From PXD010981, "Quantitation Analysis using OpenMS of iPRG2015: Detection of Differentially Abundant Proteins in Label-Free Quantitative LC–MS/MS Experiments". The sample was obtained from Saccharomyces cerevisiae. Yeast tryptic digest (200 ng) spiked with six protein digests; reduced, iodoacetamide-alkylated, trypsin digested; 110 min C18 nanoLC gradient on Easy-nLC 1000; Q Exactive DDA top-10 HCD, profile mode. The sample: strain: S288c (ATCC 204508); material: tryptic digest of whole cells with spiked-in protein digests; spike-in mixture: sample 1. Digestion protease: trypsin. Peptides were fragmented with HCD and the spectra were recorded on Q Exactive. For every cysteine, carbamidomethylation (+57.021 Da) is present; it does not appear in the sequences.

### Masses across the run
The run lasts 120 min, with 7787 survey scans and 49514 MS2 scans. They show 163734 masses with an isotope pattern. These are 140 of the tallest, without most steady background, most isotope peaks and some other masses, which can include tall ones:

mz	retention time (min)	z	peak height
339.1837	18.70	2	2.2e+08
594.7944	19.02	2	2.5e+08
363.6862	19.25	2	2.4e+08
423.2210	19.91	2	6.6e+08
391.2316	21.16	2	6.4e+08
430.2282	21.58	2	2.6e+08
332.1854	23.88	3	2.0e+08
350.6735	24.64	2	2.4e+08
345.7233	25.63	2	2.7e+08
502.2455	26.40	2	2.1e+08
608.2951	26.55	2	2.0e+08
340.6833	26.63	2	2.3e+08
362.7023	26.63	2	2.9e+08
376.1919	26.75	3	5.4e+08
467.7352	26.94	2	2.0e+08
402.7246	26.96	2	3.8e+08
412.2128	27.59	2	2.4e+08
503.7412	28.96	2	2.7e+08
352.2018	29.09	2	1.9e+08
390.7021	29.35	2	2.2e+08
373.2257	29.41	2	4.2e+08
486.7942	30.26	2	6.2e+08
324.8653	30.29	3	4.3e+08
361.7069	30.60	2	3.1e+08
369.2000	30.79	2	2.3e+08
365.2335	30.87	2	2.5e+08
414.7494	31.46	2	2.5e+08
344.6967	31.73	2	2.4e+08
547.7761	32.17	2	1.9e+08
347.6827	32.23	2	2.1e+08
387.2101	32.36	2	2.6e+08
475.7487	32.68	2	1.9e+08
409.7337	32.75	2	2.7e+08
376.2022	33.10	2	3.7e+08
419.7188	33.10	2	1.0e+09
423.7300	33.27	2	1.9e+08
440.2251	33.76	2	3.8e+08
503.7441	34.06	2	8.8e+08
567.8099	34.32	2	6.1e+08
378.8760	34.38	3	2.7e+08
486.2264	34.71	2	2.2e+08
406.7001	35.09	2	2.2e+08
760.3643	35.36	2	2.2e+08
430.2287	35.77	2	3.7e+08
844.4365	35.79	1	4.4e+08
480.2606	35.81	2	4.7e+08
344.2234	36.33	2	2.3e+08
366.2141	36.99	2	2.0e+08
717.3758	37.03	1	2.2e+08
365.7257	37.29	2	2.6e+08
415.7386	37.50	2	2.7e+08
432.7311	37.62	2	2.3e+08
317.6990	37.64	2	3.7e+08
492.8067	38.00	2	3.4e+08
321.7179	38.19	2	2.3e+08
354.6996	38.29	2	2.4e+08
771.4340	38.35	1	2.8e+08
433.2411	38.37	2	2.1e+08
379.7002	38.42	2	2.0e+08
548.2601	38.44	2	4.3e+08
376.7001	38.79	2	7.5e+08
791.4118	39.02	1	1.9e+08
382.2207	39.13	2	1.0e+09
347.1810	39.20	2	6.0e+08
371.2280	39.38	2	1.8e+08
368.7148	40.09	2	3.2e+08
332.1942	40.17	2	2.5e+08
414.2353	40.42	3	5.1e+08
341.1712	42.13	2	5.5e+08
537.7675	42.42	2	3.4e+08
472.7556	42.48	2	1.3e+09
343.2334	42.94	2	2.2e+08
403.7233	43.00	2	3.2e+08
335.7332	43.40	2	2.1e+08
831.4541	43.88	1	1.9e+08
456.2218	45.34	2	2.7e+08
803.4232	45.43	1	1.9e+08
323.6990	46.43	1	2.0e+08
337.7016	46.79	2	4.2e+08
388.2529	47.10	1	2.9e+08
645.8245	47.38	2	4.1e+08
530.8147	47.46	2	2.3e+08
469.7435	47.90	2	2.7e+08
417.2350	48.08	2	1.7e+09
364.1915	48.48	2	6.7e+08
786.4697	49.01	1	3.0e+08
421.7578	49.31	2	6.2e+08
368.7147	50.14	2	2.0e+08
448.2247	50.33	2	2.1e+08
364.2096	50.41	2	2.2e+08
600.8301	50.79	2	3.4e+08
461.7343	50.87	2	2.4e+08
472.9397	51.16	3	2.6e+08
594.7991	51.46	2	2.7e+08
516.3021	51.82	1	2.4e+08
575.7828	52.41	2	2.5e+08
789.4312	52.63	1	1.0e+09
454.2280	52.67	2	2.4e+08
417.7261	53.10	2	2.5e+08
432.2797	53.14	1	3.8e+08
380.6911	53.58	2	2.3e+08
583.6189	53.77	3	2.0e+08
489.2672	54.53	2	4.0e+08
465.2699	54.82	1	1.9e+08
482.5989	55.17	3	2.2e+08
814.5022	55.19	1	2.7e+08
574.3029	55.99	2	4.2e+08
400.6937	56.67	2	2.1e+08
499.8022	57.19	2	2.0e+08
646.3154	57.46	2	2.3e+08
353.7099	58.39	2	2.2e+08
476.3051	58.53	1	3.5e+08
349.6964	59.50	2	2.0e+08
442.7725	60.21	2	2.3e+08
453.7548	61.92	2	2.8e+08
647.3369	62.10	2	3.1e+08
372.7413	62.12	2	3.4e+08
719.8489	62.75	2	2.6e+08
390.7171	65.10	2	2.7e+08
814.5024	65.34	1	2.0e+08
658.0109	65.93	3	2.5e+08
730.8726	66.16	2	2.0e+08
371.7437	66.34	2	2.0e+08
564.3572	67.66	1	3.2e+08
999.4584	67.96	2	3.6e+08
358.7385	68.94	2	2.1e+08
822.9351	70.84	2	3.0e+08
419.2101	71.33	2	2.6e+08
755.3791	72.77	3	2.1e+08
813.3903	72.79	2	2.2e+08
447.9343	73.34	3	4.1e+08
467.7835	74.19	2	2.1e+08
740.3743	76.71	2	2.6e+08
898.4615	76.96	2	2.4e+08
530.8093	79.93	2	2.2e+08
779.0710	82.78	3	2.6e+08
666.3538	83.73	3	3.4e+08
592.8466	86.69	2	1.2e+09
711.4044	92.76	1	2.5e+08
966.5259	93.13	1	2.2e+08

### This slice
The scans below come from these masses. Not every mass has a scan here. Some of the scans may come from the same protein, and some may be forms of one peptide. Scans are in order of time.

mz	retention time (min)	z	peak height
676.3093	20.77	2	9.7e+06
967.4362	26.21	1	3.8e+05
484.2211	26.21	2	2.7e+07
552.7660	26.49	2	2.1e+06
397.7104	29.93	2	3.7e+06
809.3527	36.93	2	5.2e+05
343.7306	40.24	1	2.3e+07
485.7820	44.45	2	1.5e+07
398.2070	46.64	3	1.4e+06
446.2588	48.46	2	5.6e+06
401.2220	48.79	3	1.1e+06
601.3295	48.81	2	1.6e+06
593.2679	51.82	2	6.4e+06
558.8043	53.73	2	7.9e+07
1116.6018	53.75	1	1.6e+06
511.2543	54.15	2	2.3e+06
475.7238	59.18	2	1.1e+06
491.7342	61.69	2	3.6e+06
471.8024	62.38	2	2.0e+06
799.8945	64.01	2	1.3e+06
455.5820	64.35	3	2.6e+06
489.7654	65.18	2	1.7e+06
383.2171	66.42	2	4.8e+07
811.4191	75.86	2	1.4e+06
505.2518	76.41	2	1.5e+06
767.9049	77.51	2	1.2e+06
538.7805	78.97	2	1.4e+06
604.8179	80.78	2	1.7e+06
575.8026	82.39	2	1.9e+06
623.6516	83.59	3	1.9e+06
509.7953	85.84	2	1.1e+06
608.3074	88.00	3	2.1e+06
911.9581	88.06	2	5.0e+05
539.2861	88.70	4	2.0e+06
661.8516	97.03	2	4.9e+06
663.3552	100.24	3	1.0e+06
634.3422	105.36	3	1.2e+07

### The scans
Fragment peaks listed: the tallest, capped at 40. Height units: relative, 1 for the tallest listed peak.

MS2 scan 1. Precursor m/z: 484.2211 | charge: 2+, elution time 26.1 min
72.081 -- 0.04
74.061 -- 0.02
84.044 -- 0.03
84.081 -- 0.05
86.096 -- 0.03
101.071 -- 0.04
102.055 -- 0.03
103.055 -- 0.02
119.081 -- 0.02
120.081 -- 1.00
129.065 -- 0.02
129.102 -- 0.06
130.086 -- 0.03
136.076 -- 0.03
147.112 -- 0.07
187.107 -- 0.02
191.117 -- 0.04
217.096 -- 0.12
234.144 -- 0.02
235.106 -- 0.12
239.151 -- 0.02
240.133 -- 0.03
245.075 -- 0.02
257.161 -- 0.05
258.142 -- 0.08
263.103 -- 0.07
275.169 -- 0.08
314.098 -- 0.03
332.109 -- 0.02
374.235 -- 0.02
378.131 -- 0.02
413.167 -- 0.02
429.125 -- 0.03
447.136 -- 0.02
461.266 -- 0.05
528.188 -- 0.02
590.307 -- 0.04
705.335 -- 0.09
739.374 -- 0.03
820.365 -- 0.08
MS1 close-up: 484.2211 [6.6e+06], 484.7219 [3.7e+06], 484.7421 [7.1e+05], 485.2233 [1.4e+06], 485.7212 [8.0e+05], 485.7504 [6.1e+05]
Fragment annotation: 120.081 is immonium F, 235.106 is a2, 705.335 is y6, 258.142 is y2-NH3, 820.365 is y7, 275.169 is y2, 263.103 is b2, 147.112 is y1, 129.102 is y1-H2O, 461.266 is y4, 84.081 is immonium K-NH3, 257.161 is y2-H2O, 72.081 is immonium V, 590.307 is y5, 101.071 is immonium Q, 130.086 is y1-NH3, 314.098 is int(DES-H2O), 102.055 is immonium E, 84.044 is immonium E-H2O, 332.109 is int(DES), 374.235 is y3, 245.075 is int(DE), 378.131 is b3, 447.136 is int(DDES), 187.107 is int(SV)
Candidates: {"FDDESVQK": "almost certain, 99%"}
Protein: Ribosome-associated molecular chaperone SSB2 (SSB2, P40150) (or a close relative)

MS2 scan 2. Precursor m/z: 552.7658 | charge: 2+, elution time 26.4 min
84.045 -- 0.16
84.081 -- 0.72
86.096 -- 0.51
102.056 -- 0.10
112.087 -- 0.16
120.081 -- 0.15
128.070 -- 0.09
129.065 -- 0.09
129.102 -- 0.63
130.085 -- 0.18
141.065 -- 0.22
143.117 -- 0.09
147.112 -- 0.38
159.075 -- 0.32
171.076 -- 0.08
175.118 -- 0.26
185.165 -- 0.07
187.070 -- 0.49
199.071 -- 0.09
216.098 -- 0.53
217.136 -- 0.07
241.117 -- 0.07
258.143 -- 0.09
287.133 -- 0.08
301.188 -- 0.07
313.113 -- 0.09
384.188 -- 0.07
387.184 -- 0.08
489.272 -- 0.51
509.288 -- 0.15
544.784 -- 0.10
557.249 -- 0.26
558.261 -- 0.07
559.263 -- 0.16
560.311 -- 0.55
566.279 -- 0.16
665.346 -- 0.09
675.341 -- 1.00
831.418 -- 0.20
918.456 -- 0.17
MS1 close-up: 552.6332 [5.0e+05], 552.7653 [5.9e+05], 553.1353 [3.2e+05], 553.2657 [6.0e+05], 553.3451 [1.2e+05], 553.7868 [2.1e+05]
Fragment annotation: 675.341 is y7, 560.311 is y6, 489.272 is y5, 187.070 is b2, 159.075 is a2, 175.118 is y1, 831.418 is y9, 918.456 is y10, 112.087 is immonium R-NH3, 84.045 is immonium E-H2O, 102.056 is immonium E, 258.143 is int(GVT), 313.113 is b4-H2O
Candidates: {"GESGVDAGGVTR": "almost certain, 99%"}
Protein: E3 ubiquitin-protein ligase TOM1 (TOM1, Q03280)

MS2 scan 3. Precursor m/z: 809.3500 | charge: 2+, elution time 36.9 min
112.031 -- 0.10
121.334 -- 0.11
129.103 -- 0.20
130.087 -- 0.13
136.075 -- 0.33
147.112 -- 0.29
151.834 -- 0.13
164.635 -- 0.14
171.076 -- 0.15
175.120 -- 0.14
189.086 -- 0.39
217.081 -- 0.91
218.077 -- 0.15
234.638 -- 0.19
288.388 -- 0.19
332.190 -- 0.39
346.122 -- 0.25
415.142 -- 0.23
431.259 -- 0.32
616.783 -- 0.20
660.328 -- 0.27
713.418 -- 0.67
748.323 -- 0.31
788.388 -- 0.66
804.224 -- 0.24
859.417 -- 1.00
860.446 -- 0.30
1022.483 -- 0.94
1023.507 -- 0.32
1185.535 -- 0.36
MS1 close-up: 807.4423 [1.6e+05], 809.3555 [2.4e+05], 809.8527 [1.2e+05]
Fragment annotation: 859.417 is y8, 1022.483 is y9, 217.081 is b2, 788.388 is y7, 189.086 is a2, 332.190 is y3, 1185.535 is y10, 136.075 is immonium Y, 431.259 is y4, 147.112 is y1, 660.328 is y6, 346.122 is b3, 415.142 is b4-H2O, 129.103 is y1-H2O, 130.087 is y1-NH3
Candidates: {"SEESYYAQNDVGQK": "almost certain, 99%"}
Protein: Ino eighty subunit 2 (IES2, P40154)

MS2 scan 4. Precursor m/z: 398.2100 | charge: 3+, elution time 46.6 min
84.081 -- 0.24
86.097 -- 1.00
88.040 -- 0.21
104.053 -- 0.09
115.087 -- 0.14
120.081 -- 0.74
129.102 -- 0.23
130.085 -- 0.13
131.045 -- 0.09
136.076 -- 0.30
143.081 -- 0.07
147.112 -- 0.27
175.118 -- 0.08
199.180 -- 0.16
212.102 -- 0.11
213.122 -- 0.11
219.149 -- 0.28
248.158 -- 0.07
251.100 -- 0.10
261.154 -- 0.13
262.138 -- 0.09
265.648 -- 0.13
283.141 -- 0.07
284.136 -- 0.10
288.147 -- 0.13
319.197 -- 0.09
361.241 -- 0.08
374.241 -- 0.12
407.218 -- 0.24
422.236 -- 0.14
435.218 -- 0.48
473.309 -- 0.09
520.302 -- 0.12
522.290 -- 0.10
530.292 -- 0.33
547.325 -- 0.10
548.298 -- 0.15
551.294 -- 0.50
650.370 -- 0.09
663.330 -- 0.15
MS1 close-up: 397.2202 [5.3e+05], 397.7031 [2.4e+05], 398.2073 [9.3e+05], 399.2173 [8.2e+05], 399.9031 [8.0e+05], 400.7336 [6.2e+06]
Fragment annotation: 86.097 is immonium L/I, 120.081 is immonium F, 435.218 is b3, 530.292 is y5, 147.112 is y1, 407.218 is a3, 84.081 is immonium K-NH3, 129.102 is y1-H2O, 88.040 is immonium D, 548.298 is b4, 663.330 is b5, 288.147 is b2, 265.648 is y5++, 130.085 is y1-NH3, 520.302 is a4, 212.102 is int(PN), 319.197 is y3, 104.053 is immonium M, 248.158 is y2, 283.141 is int(PNA)
Candidates: {"RMFIDPNATK": "almost certain, 99%"}
Protein: Eisosome protein 1 (EIS1, Q05050)

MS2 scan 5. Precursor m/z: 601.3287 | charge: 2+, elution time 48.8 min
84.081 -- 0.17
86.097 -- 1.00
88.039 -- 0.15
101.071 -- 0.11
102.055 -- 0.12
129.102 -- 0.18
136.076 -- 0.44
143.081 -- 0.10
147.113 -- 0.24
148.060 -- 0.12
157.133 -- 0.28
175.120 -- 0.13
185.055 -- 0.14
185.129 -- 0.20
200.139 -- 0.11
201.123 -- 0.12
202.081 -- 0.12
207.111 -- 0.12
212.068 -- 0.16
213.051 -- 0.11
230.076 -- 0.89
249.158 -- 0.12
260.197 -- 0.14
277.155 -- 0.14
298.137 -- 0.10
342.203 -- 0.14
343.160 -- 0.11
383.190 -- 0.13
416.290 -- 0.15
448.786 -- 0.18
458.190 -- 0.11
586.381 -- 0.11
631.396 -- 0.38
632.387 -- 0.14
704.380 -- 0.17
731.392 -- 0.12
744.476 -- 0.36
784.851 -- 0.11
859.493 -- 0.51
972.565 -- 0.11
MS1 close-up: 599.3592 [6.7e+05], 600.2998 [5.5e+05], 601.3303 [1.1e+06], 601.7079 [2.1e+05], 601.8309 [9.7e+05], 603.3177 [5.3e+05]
Fragment annotation: 86.097 is immonium L/I, 230.076 is b2, 859.493 is y7, 631.396 is y5, 744.476 is y6, 147.113 is y1, 129.102 is y1-H2O, 84.081 is immonium K-NH3, 212.068 is b2-H2O, 88.039 is a1, 416.290 is y3, 342.203 is int(LDI), 202.081 is a2, 458.190 is b4, 343.160 is b3, 972.565 is y8, 213.051 is b2-NH3
Candidates: {"DNLDINTLRK": "almost certain, 99%"}
Protein: Nucleoporin NUP133 (NUP133, P36161)

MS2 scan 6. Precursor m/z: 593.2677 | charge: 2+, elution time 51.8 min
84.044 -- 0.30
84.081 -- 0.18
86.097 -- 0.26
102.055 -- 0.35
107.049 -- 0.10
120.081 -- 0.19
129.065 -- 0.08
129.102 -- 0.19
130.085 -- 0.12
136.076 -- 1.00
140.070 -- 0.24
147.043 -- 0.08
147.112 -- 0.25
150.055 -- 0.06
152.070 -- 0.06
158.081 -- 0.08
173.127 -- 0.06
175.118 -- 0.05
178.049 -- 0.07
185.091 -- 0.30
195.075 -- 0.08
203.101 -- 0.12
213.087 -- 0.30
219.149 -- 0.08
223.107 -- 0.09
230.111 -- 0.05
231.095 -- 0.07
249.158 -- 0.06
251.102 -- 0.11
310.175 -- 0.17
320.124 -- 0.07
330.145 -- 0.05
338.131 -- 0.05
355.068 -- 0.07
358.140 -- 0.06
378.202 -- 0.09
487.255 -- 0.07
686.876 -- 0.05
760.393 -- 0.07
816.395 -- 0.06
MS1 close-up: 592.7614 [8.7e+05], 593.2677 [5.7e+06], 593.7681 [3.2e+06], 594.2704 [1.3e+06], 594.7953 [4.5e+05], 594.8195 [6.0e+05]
Fragment annotation: none made
Candidates: no confident match

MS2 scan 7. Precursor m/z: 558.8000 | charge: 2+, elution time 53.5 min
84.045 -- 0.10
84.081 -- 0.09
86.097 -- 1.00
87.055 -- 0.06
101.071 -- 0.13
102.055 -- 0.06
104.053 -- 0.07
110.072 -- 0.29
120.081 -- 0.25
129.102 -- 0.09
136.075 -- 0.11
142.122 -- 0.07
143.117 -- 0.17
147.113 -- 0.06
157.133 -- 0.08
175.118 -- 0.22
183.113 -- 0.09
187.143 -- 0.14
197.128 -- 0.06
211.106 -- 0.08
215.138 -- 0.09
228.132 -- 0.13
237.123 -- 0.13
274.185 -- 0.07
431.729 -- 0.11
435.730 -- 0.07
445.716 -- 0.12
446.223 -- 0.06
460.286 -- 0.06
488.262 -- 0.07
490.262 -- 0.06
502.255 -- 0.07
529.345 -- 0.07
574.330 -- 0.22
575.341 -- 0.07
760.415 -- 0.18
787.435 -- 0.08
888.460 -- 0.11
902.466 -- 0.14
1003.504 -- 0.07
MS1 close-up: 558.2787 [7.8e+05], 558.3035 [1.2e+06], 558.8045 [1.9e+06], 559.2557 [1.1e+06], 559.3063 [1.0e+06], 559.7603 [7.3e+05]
Fragment annotation: 86.097 is immonium L/I, 175.118 is y1, 187.143 is a2, 902.466 is y7, 101.071 is immonium Q, 84.045 is immonium E-H2O, 215.138 is b2, 787.435 is y6, 1003.504 is y8, 529.345 is y4, 502.255 is y8++, 102.055 is immonium E, 197.128 is b2-H2O
Candidates: {"LTDEEIQLR": "highly likely, 90%"}
Protein: Ino eighty subunit 2 (IES2, P40154)

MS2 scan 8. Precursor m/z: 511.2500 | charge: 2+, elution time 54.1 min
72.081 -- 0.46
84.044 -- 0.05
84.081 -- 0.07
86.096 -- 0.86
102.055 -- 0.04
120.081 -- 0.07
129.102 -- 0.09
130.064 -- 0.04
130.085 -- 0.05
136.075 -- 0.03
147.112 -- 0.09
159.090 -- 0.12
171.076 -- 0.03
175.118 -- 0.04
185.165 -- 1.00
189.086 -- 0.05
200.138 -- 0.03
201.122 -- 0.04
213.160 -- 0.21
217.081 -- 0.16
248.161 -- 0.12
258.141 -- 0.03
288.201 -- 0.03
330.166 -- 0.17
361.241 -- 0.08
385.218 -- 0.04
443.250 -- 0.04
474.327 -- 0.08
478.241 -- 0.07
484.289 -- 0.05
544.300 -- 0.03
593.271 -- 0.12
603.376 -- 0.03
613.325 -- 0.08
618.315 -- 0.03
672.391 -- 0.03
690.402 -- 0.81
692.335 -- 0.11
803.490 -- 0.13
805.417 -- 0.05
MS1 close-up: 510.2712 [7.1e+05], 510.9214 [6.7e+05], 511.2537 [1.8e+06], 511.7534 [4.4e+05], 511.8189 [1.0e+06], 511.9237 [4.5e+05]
Fragment annotation: 86.096 is immonium L/I, 72.081 is immonium V, 330.166 is b3, 217.081 is b2, 593.271 is y5, 692.335 is y6, 478.241 is y4, 189.086 is a2, 805.417 is y7, 175.118 is y1
Candidates: {"TDIVDMATR": "almost certain, 99%"}
Protein: Ubiquitin fusion degradation protein 4 (UFD4, P33202)

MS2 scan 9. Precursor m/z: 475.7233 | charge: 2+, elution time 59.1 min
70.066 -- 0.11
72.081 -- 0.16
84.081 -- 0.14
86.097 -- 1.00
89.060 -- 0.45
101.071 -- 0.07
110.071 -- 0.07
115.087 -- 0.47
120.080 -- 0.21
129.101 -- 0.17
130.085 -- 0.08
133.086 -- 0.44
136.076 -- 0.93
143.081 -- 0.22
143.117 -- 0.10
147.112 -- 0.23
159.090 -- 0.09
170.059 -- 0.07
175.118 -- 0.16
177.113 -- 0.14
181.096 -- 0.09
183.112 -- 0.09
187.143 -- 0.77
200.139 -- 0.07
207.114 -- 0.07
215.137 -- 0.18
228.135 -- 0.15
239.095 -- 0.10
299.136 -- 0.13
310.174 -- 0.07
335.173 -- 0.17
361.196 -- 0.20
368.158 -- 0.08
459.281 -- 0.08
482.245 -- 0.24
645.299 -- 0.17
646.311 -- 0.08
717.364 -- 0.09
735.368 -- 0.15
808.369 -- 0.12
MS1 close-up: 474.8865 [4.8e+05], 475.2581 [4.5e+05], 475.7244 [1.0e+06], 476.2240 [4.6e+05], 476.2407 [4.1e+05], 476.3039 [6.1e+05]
Fragment annotation: 136.076 is immonium Y, 115.087 is a2, 482.245 is y4, 147.112 is y1, 143.081 is b2, 120.080 is immonium F, 645.299 is y5, 335.173 is y3, 129.101 is y1-H2O, 84.081 is immonium K-NH3, 808.369 is y6, 130.085 is y1-NH3, 368.158 is int(YFG)
Candidates: {"AAYYFGMK": "almost certain, 99%"}
Protein: Sphingosine-1-phosphate lyase (DPL1, Q05567)

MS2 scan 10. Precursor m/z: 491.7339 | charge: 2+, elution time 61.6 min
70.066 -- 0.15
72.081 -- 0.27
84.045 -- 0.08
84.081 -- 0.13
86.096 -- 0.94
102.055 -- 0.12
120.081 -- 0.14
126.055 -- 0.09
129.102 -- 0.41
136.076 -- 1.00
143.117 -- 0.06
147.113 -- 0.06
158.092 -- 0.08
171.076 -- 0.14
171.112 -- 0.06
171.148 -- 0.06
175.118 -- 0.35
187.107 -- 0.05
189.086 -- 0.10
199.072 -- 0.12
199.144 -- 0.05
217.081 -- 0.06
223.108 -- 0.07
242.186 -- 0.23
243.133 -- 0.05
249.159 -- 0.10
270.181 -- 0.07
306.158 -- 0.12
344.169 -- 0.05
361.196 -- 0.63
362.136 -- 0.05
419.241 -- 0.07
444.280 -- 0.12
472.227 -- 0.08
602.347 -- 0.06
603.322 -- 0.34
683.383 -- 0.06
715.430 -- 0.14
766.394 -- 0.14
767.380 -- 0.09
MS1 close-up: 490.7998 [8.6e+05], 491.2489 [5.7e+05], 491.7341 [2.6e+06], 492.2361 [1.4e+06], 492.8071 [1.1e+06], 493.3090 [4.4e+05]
Fragment annotation: 136.076 is immonium Y, 86.096 is immonium L/I, 361.196 is y2, 175.118 is y1, 603.322 is y4, 102.055 is a1, 199.072 is b2-H2O, 189.086 is a2, 84.045 is immonium E-H2O, 472.227 is y3-H2O, 158.092 is y1-NH3, 217.081 is b2, 243.133 is int(LE), 344.169 is y2-NH3, 362.136 is b3-H2O
Candidates: {"ESYLEWR": "highly likely, 95%"}
Protein: Protein GIR2 (GIR2, Q03768)

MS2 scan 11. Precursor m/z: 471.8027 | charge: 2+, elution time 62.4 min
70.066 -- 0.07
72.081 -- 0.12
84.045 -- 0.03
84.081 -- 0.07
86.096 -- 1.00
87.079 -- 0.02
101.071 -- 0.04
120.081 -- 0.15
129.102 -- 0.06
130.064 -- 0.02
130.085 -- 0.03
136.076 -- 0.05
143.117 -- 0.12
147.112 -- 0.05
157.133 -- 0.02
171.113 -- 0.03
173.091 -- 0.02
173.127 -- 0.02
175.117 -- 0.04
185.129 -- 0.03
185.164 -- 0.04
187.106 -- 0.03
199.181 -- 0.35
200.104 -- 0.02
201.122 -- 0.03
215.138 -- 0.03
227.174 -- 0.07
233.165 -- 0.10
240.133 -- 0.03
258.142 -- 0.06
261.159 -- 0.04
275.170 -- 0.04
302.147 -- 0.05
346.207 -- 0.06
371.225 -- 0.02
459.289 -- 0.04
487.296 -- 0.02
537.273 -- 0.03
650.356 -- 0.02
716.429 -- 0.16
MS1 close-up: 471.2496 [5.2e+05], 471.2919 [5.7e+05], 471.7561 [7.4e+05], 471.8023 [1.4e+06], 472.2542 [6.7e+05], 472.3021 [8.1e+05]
Fragment annotation: 86.096 is immonium L/I, 199.181 is a2, 716.429 is y7, 143.117 is int(IG-CO), 227.174 is b2, 84.081 is immonium K-NH3, 346.207 is y3, 129.102 is y1-H2O, 258.142 is y2-NH3, 147.112 is y1, 459.289 is y4, 275.170 is y2, 101.071 is immonium Q, 185.129 is int(LA), 201.122 is int(SI), 130.085 is y1-NH3, 171.113 is int(IG), 84.045 is immonium Q-NH3, 173.127 is int(SI-CO), 157.133 is int(LA-CO), 200.104 is int(AQ), 371.225 is b4
Candidates: {"LIGSILAQK": "almost certain, 99%"}
Protein: Ubiquitin fusion degradation protein 4 (UFD4, P33202)

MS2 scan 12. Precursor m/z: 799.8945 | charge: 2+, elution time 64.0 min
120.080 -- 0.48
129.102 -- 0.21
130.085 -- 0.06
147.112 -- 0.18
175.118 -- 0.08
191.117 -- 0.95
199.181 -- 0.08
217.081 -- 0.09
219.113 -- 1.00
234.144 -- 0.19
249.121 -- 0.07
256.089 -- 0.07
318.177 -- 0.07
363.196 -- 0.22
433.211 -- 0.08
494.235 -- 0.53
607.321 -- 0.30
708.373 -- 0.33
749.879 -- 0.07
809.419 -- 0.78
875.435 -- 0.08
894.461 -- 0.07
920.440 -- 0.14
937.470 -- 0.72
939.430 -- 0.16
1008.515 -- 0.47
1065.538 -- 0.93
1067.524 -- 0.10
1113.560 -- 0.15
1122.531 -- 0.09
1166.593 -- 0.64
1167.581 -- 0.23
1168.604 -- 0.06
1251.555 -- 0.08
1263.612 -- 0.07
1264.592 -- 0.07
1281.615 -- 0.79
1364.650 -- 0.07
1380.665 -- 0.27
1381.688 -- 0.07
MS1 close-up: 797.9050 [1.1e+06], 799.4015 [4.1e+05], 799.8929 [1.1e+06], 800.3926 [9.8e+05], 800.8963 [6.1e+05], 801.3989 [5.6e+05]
Fragment annotation: 219.113 is b2, 191.117 is a2, 1065.538 is y10, 1281.615 is y12, 809.419 is y7, 937.470 is y8, 1166.593 is y11, 494.235 is y4, 120.080 is immonium F, 1008.515 is y9, 708.373 is y6, 607.321 is y5, 1380.665 is y13, 363.196 is y3, 920.440 is y8-NH3, 217.081 is int(DT), 433.211 is b4, 175.118 is y1, 1264.592 is y12-NH3, 318.177 is b3, 1263.612 is y12-H2O
Candidates: {"AFVDTGAQTTIMSTR": "almost certain, 99%"}
Protein: DNA damage-inducible protein 1 (DDI1, P40087)

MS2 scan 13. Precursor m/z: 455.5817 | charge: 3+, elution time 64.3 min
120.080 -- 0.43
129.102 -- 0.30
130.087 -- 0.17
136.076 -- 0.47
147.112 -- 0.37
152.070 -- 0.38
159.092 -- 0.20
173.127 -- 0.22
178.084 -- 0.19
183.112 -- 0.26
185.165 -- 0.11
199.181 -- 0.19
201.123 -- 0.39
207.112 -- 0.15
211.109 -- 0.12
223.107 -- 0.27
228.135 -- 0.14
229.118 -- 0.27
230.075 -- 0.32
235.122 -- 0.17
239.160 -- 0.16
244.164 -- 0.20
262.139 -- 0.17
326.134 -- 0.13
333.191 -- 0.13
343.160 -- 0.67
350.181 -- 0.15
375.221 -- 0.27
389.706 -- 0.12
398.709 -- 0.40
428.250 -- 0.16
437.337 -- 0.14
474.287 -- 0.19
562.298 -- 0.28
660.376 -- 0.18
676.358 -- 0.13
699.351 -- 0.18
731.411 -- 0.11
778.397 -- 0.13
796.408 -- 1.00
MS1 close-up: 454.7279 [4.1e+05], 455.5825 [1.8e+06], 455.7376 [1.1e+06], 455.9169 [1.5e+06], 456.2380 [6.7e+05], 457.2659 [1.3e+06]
Fragment annotation: 796.408 is y6, 343.160 is b3, 398.709 is y6++, 201.123 is int(DL-CO), 147.112 is y1, 230.075 is int(ND), 129.102 is y1-H2O, 562.298 is y4, 229.118 is int(DL), 159.092 is immonium W, 699.351 is y5, 130.087 is y1-NH3, 350.181 is y5++, 228.135 is b2, 326.134 is b3-NH3, 778.397 is y6-H2O, 333.191 is y2, 389.706 is y6-H2O++, 211.109 is b2-NH3
Candidates: {"LNDLIPHTQWK": "almost certain, 99%"}
Protein: Sphingosine-1-phosphate lyase (DPL1, Q05567)

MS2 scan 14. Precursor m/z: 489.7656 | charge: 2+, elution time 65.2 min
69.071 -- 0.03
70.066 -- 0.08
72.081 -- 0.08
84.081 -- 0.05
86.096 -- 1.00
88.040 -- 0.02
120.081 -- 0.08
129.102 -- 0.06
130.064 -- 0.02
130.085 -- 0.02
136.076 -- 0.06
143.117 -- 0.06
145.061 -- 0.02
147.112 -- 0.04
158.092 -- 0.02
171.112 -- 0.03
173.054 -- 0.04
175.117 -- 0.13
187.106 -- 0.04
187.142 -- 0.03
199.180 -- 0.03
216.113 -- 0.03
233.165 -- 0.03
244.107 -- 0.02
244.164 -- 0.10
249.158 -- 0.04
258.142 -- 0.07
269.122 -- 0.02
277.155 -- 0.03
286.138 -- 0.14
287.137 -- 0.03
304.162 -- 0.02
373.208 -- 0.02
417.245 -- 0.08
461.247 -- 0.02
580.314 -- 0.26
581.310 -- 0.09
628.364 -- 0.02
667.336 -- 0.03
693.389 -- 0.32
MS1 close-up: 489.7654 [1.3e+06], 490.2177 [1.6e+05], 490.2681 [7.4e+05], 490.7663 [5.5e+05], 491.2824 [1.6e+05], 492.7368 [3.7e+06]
Fragment annotation: 86.096 is immonium L/I, 693.389 is y5, 580.314 is y4, 286.138 is b3, 175.117 is y1, 417.245 is y3, 258.142 is a3, 136.076 is immonium Y, 143.117 is int(GI-CO), 173.054 is b2, 249.158 is int(IY-CO), 287.137 is y2-NH3, 277.155 is int(IY), 171.112 is int(GI), 304.162 is y2, 145.061 is a2, 158.092 is y1-NH3, 88.040 is a1
Candidates: {"DGIIYLER": "almost certain, 99%"}
Protein: Multiple RNA-binding domain-containing protein 1 (MRD1, Q06106)

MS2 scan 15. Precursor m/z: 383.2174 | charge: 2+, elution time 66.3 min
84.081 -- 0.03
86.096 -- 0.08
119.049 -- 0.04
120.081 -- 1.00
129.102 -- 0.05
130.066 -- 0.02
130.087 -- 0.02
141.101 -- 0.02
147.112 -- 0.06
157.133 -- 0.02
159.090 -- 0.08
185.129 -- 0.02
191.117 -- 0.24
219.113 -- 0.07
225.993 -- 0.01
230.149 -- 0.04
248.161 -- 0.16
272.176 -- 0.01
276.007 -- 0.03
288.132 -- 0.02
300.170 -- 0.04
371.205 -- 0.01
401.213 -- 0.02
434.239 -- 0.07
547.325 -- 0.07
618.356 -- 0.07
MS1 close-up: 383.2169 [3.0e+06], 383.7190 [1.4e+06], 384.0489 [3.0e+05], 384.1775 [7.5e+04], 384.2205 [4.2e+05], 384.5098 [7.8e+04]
Fragment annotation: 120.081 is immonium F, 191.117 is a2, 248.161 is y2, 219.113 is b2, 618.356 is y6, 547.325 is y5, 147.112 is y1, 129.102 is y1-H2O, 230.149 is y2-H2O, 84.081 is immonium K-NH3, 130.087 is y1-NH3, 401.213 is y4-H2O, 371.205 is int(AKNG)
Candidates: {"FAKNGTK": "more likely than not, 65%"}
Protein: a variant or close relative of Homoserine kinase (THR1, P17423), if the peptide is right

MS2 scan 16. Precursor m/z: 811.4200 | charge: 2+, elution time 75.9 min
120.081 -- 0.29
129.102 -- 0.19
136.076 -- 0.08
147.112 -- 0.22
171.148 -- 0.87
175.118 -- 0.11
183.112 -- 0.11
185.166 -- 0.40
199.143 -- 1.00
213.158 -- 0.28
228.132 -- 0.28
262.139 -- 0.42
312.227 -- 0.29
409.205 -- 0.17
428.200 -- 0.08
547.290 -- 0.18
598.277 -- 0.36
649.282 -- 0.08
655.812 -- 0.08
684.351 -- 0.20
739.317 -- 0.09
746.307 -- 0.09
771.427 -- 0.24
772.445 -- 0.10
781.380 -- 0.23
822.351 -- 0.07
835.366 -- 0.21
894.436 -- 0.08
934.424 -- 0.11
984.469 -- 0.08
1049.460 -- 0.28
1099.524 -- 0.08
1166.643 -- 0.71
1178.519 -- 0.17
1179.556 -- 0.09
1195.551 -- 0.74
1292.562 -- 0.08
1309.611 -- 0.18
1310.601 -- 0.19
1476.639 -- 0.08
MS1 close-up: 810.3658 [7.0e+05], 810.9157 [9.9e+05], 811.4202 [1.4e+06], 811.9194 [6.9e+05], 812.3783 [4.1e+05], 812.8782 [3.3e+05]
Fragment annotation: 199.143 is b2, 171.148 is a2, 1195.551 is y9, 262.139 is y2, 185.166 is int(VL-CO), 598.277 is y9++, 312.227 is b3, 228.132 is int(LN), 213.158 is int(VL), 147.112 is y1, 835.366 is int(PNNWHW), 684.351 is y5, 129.102 is y1-H2O, 1309.611 is y10, 547.290 is y4, 1178.519 is y9-NH3, 984.469 is y7, 649.282 is int(PNNWH), 1292.562 is y10-NH3
Candidates: {"VVLNPNNWHWVDK picked at isotope +1": "almost certain, 98%"}
Protein: Hsp90 co-chaperone HCH1 (HCH1, P53834)

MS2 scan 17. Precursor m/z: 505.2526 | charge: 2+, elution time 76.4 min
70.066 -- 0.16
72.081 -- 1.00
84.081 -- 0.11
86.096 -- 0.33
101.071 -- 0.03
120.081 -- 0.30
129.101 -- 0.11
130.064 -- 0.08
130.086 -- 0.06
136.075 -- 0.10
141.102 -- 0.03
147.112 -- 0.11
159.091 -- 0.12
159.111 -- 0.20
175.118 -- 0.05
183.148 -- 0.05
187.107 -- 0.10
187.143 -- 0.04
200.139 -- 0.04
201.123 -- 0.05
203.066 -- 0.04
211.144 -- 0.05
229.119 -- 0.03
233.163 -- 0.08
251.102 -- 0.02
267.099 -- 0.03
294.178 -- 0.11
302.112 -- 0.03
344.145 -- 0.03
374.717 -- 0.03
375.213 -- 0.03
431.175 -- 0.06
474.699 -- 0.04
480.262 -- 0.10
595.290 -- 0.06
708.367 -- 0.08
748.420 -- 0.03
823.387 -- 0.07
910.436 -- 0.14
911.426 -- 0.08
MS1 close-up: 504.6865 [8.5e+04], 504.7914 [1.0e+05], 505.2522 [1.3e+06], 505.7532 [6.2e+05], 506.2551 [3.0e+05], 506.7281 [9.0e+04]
Fragment annotation: 72.081 is immonium V, 86.096 is immonium L/I, 120.081 is immonium F, 159.111 is a2, 910.436 is y7, 159.091 is immonium W, 147.112 is y1, 84.081 is immonium K-NH3, 294.178 is y2, 129.101 is y1-H2O, 480.262 is y3, 187.107 is b2, 708.367 is y5, 823.387 is y6, 431.175 is int(SDLD), 595.290 is y4, 130.086 is y1-NH3, 201.123 is int(DL-CO), 203.066 is int(SD), 302.112 is int(DW), 344.145 is int(DLD), 229.119 is int(DL)
Candidates: {"VSDLDWFK": "almost certain, 99%"}
Protein: Multiple RNA-binding domain-containing protein 1 (MRD1, Q06106)

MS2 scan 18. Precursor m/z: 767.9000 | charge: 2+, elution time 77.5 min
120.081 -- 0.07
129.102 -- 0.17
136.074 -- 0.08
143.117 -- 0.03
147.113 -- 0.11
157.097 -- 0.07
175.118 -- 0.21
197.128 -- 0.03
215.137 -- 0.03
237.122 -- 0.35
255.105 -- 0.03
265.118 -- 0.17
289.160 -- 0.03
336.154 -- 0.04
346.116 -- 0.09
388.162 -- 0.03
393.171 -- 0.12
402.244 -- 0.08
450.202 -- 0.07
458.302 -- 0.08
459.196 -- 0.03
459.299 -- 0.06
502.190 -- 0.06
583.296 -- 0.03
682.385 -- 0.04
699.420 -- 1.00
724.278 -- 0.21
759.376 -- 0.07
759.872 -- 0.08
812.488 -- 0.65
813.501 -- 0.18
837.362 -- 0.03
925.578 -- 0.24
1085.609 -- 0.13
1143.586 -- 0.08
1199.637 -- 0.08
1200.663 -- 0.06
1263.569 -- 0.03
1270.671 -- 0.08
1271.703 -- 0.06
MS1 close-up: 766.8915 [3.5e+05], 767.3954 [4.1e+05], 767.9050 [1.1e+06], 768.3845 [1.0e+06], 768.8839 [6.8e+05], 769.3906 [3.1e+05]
Fragment annotation: 699.420 is y6, 812.488 is y7, 237.122 is a2, 925.578 is y8, 175.118 is y1, 265.118 is b2, 1085.609 is y9, 346.116 is int(ANC), 1270.671 is y11, 759.872 is prec-NH3++ isotope, 136.074 is immonium Y, 1199.637 is y10, 402.244 is y3, 759.376 is prec-NH3++, 450.202 is b4, 682.385 is y6-NH3, 336.154 is b3, 289.160 is y2, 388.162 is int(NCI), 459.196 is int(ANCI)
Candidates: {"TYANCIIPTVINR": "highly likely, 90%"}
Protein: E3 ubiquitin-protein ligase TOM1 (TOM1, Q03280)

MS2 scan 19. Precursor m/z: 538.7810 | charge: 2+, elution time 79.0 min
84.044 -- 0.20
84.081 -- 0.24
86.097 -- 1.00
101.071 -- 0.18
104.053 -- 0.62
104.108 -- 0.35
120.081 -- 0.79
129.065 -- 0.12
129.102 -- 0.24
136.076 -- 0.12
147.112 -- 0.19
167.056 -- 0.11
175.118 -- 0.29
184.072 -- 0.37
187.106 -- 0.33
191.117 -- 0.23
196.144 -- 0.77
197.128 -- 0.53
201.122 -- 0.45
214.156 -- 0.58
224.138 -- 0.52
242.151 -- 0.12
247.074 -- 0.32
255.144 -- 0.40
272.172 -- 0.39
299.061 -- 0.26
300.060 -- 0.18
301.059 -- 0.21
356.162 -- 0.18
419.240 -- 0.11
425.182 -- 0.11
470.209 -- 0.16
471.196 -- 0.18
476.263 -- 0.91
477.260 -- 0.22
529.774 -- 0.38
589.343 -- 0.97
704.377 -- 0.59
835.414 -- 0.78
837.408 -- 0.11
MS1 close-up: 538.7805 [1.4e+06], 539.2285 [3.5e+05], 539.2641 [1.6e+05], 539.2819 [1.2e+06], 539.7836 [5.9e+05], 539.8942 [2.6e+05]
Fragment annotation: 86.097 is immonium L/I, 589.343 is y5, 476.263 is y4, 120.081 is immonium F, 835.414 is y7, 104.053 is immonium M, 704.377 is y6, 214.156 is a2, 224.138 is b2-H2O, 255.144 is y2-NH3, 272.172 is y2, 529.774 is prec-H2O++, 247.074 is int(MD), 175.118 is y1, 84.044 is immonium Q-NH3, 471.196 is b4-NH3, 101.071 is a1, 356.162 is b3-NH3, 470.209 is b4-H2O, 242.151 is b2, 419.240 is y3
Candidates: {"QLMDLGFPR": "almost certain, 99%"}
Protein: DNA damage-inducible protein 1 (DDI1, P40087)

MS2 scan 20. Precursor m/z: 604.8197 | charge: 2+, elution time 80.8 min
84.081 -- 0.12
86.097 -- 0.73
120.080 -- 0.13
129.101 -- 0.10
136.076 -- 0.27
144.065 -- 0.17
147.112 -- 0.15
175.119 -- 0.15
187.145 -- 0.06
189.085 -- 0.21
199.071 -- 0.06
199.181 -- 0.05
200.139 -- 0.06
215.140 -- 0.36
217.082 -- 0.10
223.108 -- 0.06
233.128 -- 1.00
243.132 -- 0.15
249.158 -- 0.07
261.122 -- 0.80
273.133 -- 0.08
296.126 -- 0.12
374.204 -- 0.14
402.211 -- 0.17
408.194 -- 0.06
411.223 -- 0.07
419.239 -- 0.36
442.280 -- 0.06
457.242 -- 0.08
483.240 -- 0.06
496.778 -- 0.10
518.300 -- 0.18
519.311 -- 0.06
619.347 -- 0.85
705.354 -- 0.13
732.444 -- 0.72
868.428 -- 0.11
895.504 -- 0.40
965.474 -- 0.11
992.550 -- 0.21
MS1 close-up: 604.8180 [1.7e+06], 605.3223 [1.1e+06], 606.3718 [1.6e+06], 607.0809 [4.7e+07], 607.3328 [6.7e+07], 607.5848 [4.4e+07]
Fragment annotation: 233.128 is int(PY-CO), 619.347 is y5, 261.122 is int(PY), 86.097 is immonium L/I, 732.444 is y6, 895.504 is y7, 215.140 is int(IT), 419.239 is y3, 136.076 is immonium Y, 189.085 is a2, 992.550 is y8, 518.300 is y4, 402.211 is y3-NH3, 175.119 is y1, 374.204 is int(PYI), 120.080 is immonium F, 296.126 is b3-H2O, 496.778 is y8++, 217.082 is b2, 187.145 is int(IT-CO), 199.071 is b2-H2O
Candidates: {"DTPYITVPFR": "almost certain, 99%"}
Protein: Nucleoporin NUP133 (NUP133, P36161)

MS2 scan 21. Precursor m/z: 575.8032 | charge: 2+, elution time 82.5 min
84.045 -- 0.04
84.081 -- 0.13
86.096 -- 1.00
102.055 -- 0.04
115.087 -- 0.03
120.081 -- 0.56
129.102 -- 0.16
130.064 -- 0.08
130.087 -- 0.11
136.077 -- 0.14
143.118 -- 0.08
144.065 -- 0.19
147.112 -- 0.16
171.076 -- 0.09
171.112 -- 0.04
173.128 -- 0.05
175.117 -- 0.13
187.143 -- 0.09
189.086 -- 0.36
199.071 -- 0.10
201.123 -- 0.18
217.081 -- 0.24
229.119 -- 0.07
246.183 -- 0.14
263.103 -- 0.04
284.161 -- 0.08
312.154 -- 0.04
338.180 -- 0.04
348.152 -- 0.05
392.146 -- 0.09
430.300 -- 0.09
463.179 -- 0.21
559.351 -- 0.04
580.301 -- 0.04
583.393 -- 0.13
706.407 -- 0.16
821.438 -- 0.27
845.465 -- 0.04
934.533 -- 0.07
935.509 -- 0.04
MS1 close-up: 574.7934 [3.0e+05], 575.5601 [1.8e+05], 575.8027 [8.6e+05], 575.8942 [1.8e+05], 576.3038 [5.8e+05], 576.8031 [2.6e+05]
Fragment annotation: 86.096 is immonium L/I, 120.081 is immonium F, 189.086 is a2, 821.438 is y7, 217.081 is b2, 463.179 is int(DFEA), 201.123 is int(ID-CO), 706.407 is y6, 129.102 is y1-H2O, 147.112 is y1, 246.183 is y2, 84.081 is immonium K-NH3, 130.087 is y1-NH3, 199.071 is b2-H2O, 430.300 is y4, 392.146 is int(DFE), 934.533 is y8, 229.119 is int(ID), 348.152 is int(FEA), 84.045 is immonium E-H2O, 312.154 is b3-H2O, 559.351 is y5, 102.055 is immonium E, 263.103 is int(DF)
Candidates: {"DTIDFEAIVK": "almost certain, 99%"}
Protein: Isoleucine--tRNA ligase, cytoplasmic (ILS1, P09436)

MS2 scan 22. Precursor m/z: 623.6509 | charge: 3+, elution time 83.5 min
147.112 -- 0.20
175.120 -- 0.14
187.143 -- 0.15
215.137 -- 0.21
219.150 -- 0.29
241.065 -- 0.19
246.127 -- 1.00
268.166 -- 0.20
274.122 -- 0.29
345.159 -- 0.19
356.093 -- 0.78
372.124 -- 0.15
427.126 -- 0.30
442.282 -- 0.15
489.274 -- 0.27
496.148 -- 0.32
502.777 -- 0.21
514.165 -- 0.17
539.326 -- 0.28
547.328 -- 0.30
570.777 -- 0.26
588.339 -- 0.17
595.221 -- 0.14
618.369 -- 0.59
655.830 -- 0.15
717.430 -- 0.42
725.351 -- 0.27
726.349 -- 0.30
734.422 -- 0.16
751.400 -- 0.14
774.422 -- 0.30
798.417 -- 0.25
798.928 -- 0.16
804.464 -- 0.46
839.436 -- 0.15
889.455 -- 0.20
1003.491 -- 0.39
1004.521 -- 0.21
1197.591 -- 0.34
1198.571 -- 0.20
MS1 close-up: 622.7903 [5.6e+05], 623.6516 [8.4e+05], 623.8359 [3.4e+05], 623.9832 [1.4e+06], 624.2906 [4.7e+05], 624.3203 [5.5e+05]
Fragment annotation: 246.127 is a2, 1003.491 is y8, 1197.591 is y10, 774.422 is y6, 274.122 is b2, 725.351 is b13-H2O++, 489.274 is y4, 570.777 is y9++, 798.417 is y14++, 889.455 is y7, 345.159 is b3, 588.339 is y5, 655.830 is y11++, 175.120 is y1
Candidates: {"CLATLLGHNDWVSQVR": "almost certain, 99%"}
Protein: Small ribosomal subunit protein RACK1 (ASC1, P38011)

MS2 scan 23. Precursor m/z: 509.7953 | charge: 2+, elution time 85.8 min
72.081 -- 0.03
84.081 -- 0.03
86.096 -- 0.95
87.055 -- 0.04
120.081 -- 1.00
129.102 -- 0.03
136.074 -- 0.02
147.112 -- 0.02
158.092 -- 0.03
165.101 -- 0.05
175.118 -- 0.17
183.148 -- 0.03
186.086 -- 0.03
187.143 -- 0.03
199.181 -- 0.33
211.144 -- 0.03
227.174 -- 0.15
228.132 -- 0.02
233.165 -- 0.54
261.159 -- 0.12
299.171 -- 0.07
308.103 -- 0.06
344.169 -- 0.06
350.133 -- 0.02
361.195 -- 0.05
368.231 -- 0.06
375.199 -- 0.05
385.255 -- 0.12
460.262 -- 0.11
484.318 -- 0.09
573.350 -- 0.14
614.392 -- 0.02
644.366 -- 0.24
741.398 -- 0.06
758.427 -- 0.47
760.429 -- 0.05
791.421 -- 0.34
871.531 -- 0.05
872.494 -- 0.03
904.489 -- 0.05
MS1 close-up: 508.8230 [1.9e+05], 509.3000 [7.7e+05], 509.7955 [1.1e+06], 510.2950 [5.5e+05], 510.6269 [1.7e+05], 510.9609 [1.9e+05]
Fragment annotation: 120.081 is immonium F, 86.096 is immonium L/I, 233.165 is a2, 758.427 is y6, 175.118 is y1, 573.350 is y4, 261.159 is b2, 460.262 is y3, 299.171 is int(LNA), 741.398 is y6-NH3, 344.169 is y2-NH3, 361.195 is y2, 375.199 is b3, 87.055 is immonium N, 186.086 is int(NA), 72.081 is immonium V, 158.092 is y1-NH3, 228.132 is int(LN)
Candidates: {"FLNALVWR": "almost certain, 99%"}
Protein: Nucleoporin NUP133 (NUP133, P36161)

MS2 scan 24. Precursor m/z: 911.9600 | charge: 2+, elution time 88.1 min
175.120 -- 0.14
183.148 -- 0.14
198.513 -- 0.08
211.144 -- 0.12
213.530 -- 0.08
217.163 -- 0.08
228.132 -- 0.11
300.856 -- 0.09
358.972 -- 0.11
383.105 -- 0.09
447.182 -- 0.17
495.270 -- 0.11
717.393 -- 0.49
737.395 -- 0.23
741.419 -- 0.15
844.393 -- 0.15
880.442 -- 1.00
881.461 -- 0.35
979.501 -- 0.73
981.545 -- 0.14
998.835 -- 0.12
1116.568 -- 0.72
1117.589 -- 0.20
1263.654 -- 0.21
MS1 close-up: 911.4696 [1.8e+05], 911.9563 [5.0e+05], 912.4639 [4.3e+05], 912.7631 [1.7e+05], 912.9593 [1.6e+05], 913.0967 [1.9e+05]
Fragment annotation: 880.442 is y8, 979.501 is y9, 1116.568 is y10, 717.393 is y7, 737.395 is y13++, 1263.654 is y11, 447.182 is b4, 844.393 is b7, 183.148 is int(PI-CO), 175.120 is y1, 211.144 is int(PI), 495.270 is int(PIFH)
Candidates: {"DSFPIFHVYPSSSLAR": "almost certain, 99%"}
Protein: Protein SDS24 (SDS24, P38314)

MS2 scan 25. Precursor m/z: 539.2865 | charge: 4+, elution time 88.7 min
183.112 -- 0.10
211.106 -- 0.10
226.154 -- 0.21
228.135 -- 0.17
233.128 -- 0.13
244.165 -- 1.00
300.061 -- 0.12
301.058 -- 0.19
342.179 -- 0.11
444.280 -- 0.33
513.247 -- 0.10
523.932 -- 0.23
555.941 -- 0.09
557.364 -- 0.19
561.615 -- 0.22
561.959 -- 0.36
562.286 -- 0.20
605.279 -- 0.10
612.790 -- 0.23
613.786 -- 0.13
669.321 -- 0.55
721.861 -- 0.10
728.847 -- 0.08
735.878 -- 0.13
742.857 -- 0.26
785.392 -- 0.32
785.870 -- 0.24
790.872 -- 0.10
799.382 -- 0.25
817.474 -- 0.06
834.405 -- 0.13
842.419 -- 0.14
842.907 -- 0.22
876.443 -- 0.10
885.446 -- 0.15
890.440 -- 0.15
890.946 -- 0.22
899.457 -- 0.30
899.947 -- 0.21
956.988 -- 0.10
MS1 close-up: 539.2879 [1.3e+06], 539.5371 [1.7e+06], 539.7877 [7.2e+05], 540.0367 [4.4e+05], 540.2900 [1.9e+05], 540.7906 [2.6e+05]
Fragment annotation: none made
Candidates: unidentified

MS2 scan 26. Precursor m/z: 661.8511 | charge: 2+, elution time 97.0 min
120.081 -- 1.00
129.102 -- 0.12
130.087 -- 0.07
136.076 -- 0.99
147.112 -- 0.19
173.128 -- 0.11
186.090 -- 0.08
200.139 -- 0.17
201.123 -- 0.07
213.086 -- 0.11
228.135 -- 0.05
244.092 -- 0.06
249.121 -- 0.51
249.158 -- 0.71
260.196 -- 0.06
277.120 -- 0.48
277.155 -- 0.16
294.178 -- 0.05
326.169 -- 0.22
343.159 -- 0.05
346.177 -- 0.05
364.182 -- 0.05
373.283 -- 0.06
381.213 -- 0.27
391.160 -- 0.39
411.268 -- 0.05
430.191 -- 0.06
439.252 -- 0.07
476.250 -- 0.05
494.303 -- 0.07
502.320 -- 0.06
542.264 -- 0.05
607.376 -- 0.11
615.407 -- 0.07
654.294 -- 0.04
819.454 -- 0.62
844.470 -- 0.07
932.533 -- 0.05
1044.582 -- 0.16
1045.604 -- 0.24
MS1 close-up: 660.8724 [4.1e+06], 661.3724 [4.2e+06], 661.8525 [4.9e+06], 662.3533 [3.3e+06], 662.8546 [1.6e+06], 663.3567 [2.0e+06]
Fragment annotation: 120.081 is immonium F, 819.454 is y7, 249.121 is a2, 277.120 is b2, 391.160 is b3, 381.213 is y3, 326.169 is int(LPD), 147.112 is y1, 200.139 is int(NL-CO), 277.155 is y2-NH3, 129.102 is y1-H2O, 173.128 is int(IS-CO), 213.086 is int(PD), 607.376 is y5, 130.087 is y1-NH3, 439.252 is int(LPDL), 494.303 is y4, 201.123 is int(IS), 244.092 is int(EN), 932.533 is y8, 228.135 is int(NL), 294.178 is y2, 364.182 is y3-NH3
Candidates: {"FENLPDLISFK": "almost certain, 99%"}
Protein: Protein GIR2 (GIR2, Q03768)

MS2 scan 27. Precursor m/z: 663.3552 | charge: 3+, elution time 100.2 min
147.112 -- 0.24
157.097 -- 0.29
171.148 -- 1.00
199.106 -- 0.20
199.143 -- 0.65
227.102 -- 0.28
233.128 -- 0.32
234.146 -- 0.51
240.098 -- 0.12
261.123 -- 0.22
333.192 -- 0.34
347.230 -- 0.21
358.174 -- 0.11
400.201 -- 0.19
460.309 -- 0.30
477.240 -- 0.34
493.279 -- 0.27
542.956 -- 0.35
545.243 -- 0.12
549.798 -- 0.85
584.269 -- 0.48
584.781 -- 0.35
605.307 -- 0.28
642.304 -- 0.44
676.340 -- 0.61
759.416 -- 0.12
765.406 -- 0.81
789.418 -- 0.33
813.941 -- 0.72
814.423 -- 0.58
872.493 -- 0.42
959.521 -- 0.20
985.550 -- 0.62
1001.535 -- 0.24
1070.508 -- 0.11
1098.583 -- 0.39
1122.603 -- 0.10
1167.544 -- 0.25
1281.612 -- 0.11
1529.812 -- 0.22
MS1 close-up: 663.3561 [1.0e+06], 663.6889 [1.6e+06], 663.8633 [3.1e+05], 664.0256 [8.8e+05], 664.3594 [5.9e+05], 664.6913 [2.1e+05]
Fragment annotation: 171.148 is a2, 765.406 is y13++, 813.941 is y14++, 199.143 is b2, 985.550 is y9, 234.146 is y2, 642.304 is int(PPYFH), 542.956 is y14+++, 460.309 is y4, 493.279 is y9++, 147.112 is y1, 1529.812 is y13, 347.230 is y3, 358.174 is int(YPP), 1122.603 is y10
Candidates: {"VVYPPYFHPDVVDLLSK": "almost certain, 99%"}
Protein: cAMP-dependent protein kinase type 2 (TPK2, P06245)

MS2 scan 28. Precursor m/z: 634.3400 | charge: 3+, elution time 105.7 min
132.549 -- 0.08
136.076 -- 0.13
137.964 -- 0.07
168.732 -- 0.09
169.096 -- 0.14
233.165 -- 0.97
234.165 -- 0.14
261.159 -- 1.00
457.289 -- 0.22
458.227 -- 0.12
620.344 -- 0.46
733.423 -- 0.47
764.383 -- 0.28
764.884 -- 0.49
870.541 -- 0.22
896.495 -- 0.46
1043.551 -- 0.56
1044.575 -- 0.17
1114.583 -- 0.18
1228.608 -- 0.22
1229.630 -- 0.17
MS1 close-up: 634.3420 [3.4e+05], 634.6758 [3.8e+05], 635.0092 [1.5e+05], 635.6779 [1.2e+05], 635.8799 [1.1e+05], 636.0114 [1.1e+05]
Fragment annotation: 261.159 is b2, 233.165 is a2, 1043.551 is y8, 764.884 is y13++ isotope, 733.423 is y6, 620.344 is y5, 896.495 is y7, 764.383 is y13++, 1228.608 is y10, 457.289 is y4, 1114.583 is y9, 169.096 is int(PA), 136.076 is immonium Y
Candidates: {"FLIPAMNAFYLYGRPK": "almost certain, 99%"}
Protein: Protein SKG3 (SKG3, Q06315)

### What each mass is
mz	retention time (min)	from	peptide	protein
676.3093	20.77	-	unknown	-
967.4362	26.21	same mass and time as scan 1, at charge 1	FDDESVQK	SSB2 (or a close relative)
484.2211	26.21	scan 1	FDDESVQK	SSB2 (or a close relative)
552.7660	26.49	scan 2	GESGVDAGGVTR	TOM1
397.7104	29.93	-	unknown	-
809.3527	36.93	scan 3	SEESYYAQNDVGQK	IES2
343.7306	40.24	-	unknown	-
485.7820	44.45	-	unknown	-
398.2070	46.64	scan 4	RMFIDPNATK	EIS1
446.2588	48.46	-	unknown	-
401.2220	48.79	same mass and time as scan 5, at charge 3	DNLDINTLRK	NUP133
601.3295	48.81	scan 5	DNLDINTLRK	NUP133
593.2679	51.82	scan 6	unknown	-
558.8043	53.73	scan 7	LTDEEIQLR	IES2
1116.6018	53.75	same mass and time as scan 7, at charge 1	LTDEEIQLR	IES2
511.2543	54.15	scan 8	TDIVDMATR	UFD4
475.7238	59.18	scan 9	AAYYFGMK	DPL1
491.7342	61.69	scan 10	ESYLEWR	GIR2
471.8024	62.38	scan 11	LIGSILAQK	UFD4
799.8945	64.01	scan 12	AFVDTGAQTTIMSTR	DDI1
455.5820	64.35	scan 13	LNDLIPHTQWK	DPL1
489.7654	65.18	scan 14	DGIIYLER	MRD1
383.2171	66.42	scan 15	FAKNGTK (uncertain)	a variant or close relative of THR1, if the peptide is right
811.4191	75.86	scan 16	VVLNPNNWHWVDK picked at isotope +1	HCH1
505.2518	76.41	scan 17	VSDLDWFK	MRD1
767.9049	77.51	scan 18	TYANCIIPTVINR	TOM1
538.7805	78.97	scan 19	QLMDLGFPR	DDI1
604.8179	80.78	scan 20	DTPYITVPFR	NUP133
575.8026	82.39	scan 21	DTIDFEAIVK	ILS1
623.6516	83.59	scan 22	CLATLLGHNDWVSQVR	ASC1
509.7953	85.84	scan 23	FLNALVWR	NUP133
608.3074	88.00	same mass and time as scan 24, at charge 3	DSFPIFHVYPSSSLAR	SDS24
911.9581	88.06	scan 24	DSFPIFHVYPSSSLAR	SDS24
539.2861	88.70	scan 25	unknown	-
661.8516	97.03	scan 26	FENLPDLISFK	GIR2
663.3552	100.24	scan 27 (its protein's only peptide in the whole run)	VVYPPYFHPDVVDLLSK	TPK2 (rests on one peptide)
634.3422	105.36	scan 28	FLIPAMNAFYLYGRPK	SKG3

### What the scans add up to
- Scans 2 and 18: 2 peptides of E3 ubiquitin-protein ligase TOM1 (TOM1, Q03280). These scans cover residues 2243-2255 and 2947-2958 of its 3268 residues.
- Scans 3 and 7: 2 peptides of Ino eighty subunit 2 (IES2, P40154). These scans cover residues 145-158 and 233-241 of its 320 residues.
- Scans 5, 20 and 23: 3 peptides of Nucleoporin NUP133 (NUP133, P36161). These scans cover residues 116-125, 937-946 and 1036-1043 of its 1157 residues.
- Scans 8 and 11: 2 peptides of Ubiquitin fusion degradation protein 4 (UFD4, P33202). These scans cover residues 432-440 and 557-565 of its 1483 residues.
- Scans 9 and 13: 2 peptides of Sphingosine-1-phosphate lyase (DPL1, Q05567). These scans cover residues 155-165 and 274-281 of its 589 residues.
- Scans 10 and 26: 2 peptides of Protein GIR2 (GIR2, Q03768). These scans cover residues 110-120 and 194-200 of its 265 residues.
- Scans 12 and 19: 2 peptides of DNA damage-inducible protein 1 (DDI1, P40087). These scans cover residues 217-231 and 397-405 of its 428 residues.
- Scans 14 and 17: 2 peptides of Multiple RNA-binding domain-containing protein 1 (MRD1, Q06106). These scans cover residues 281-288 and 594-601 of its 887 residues.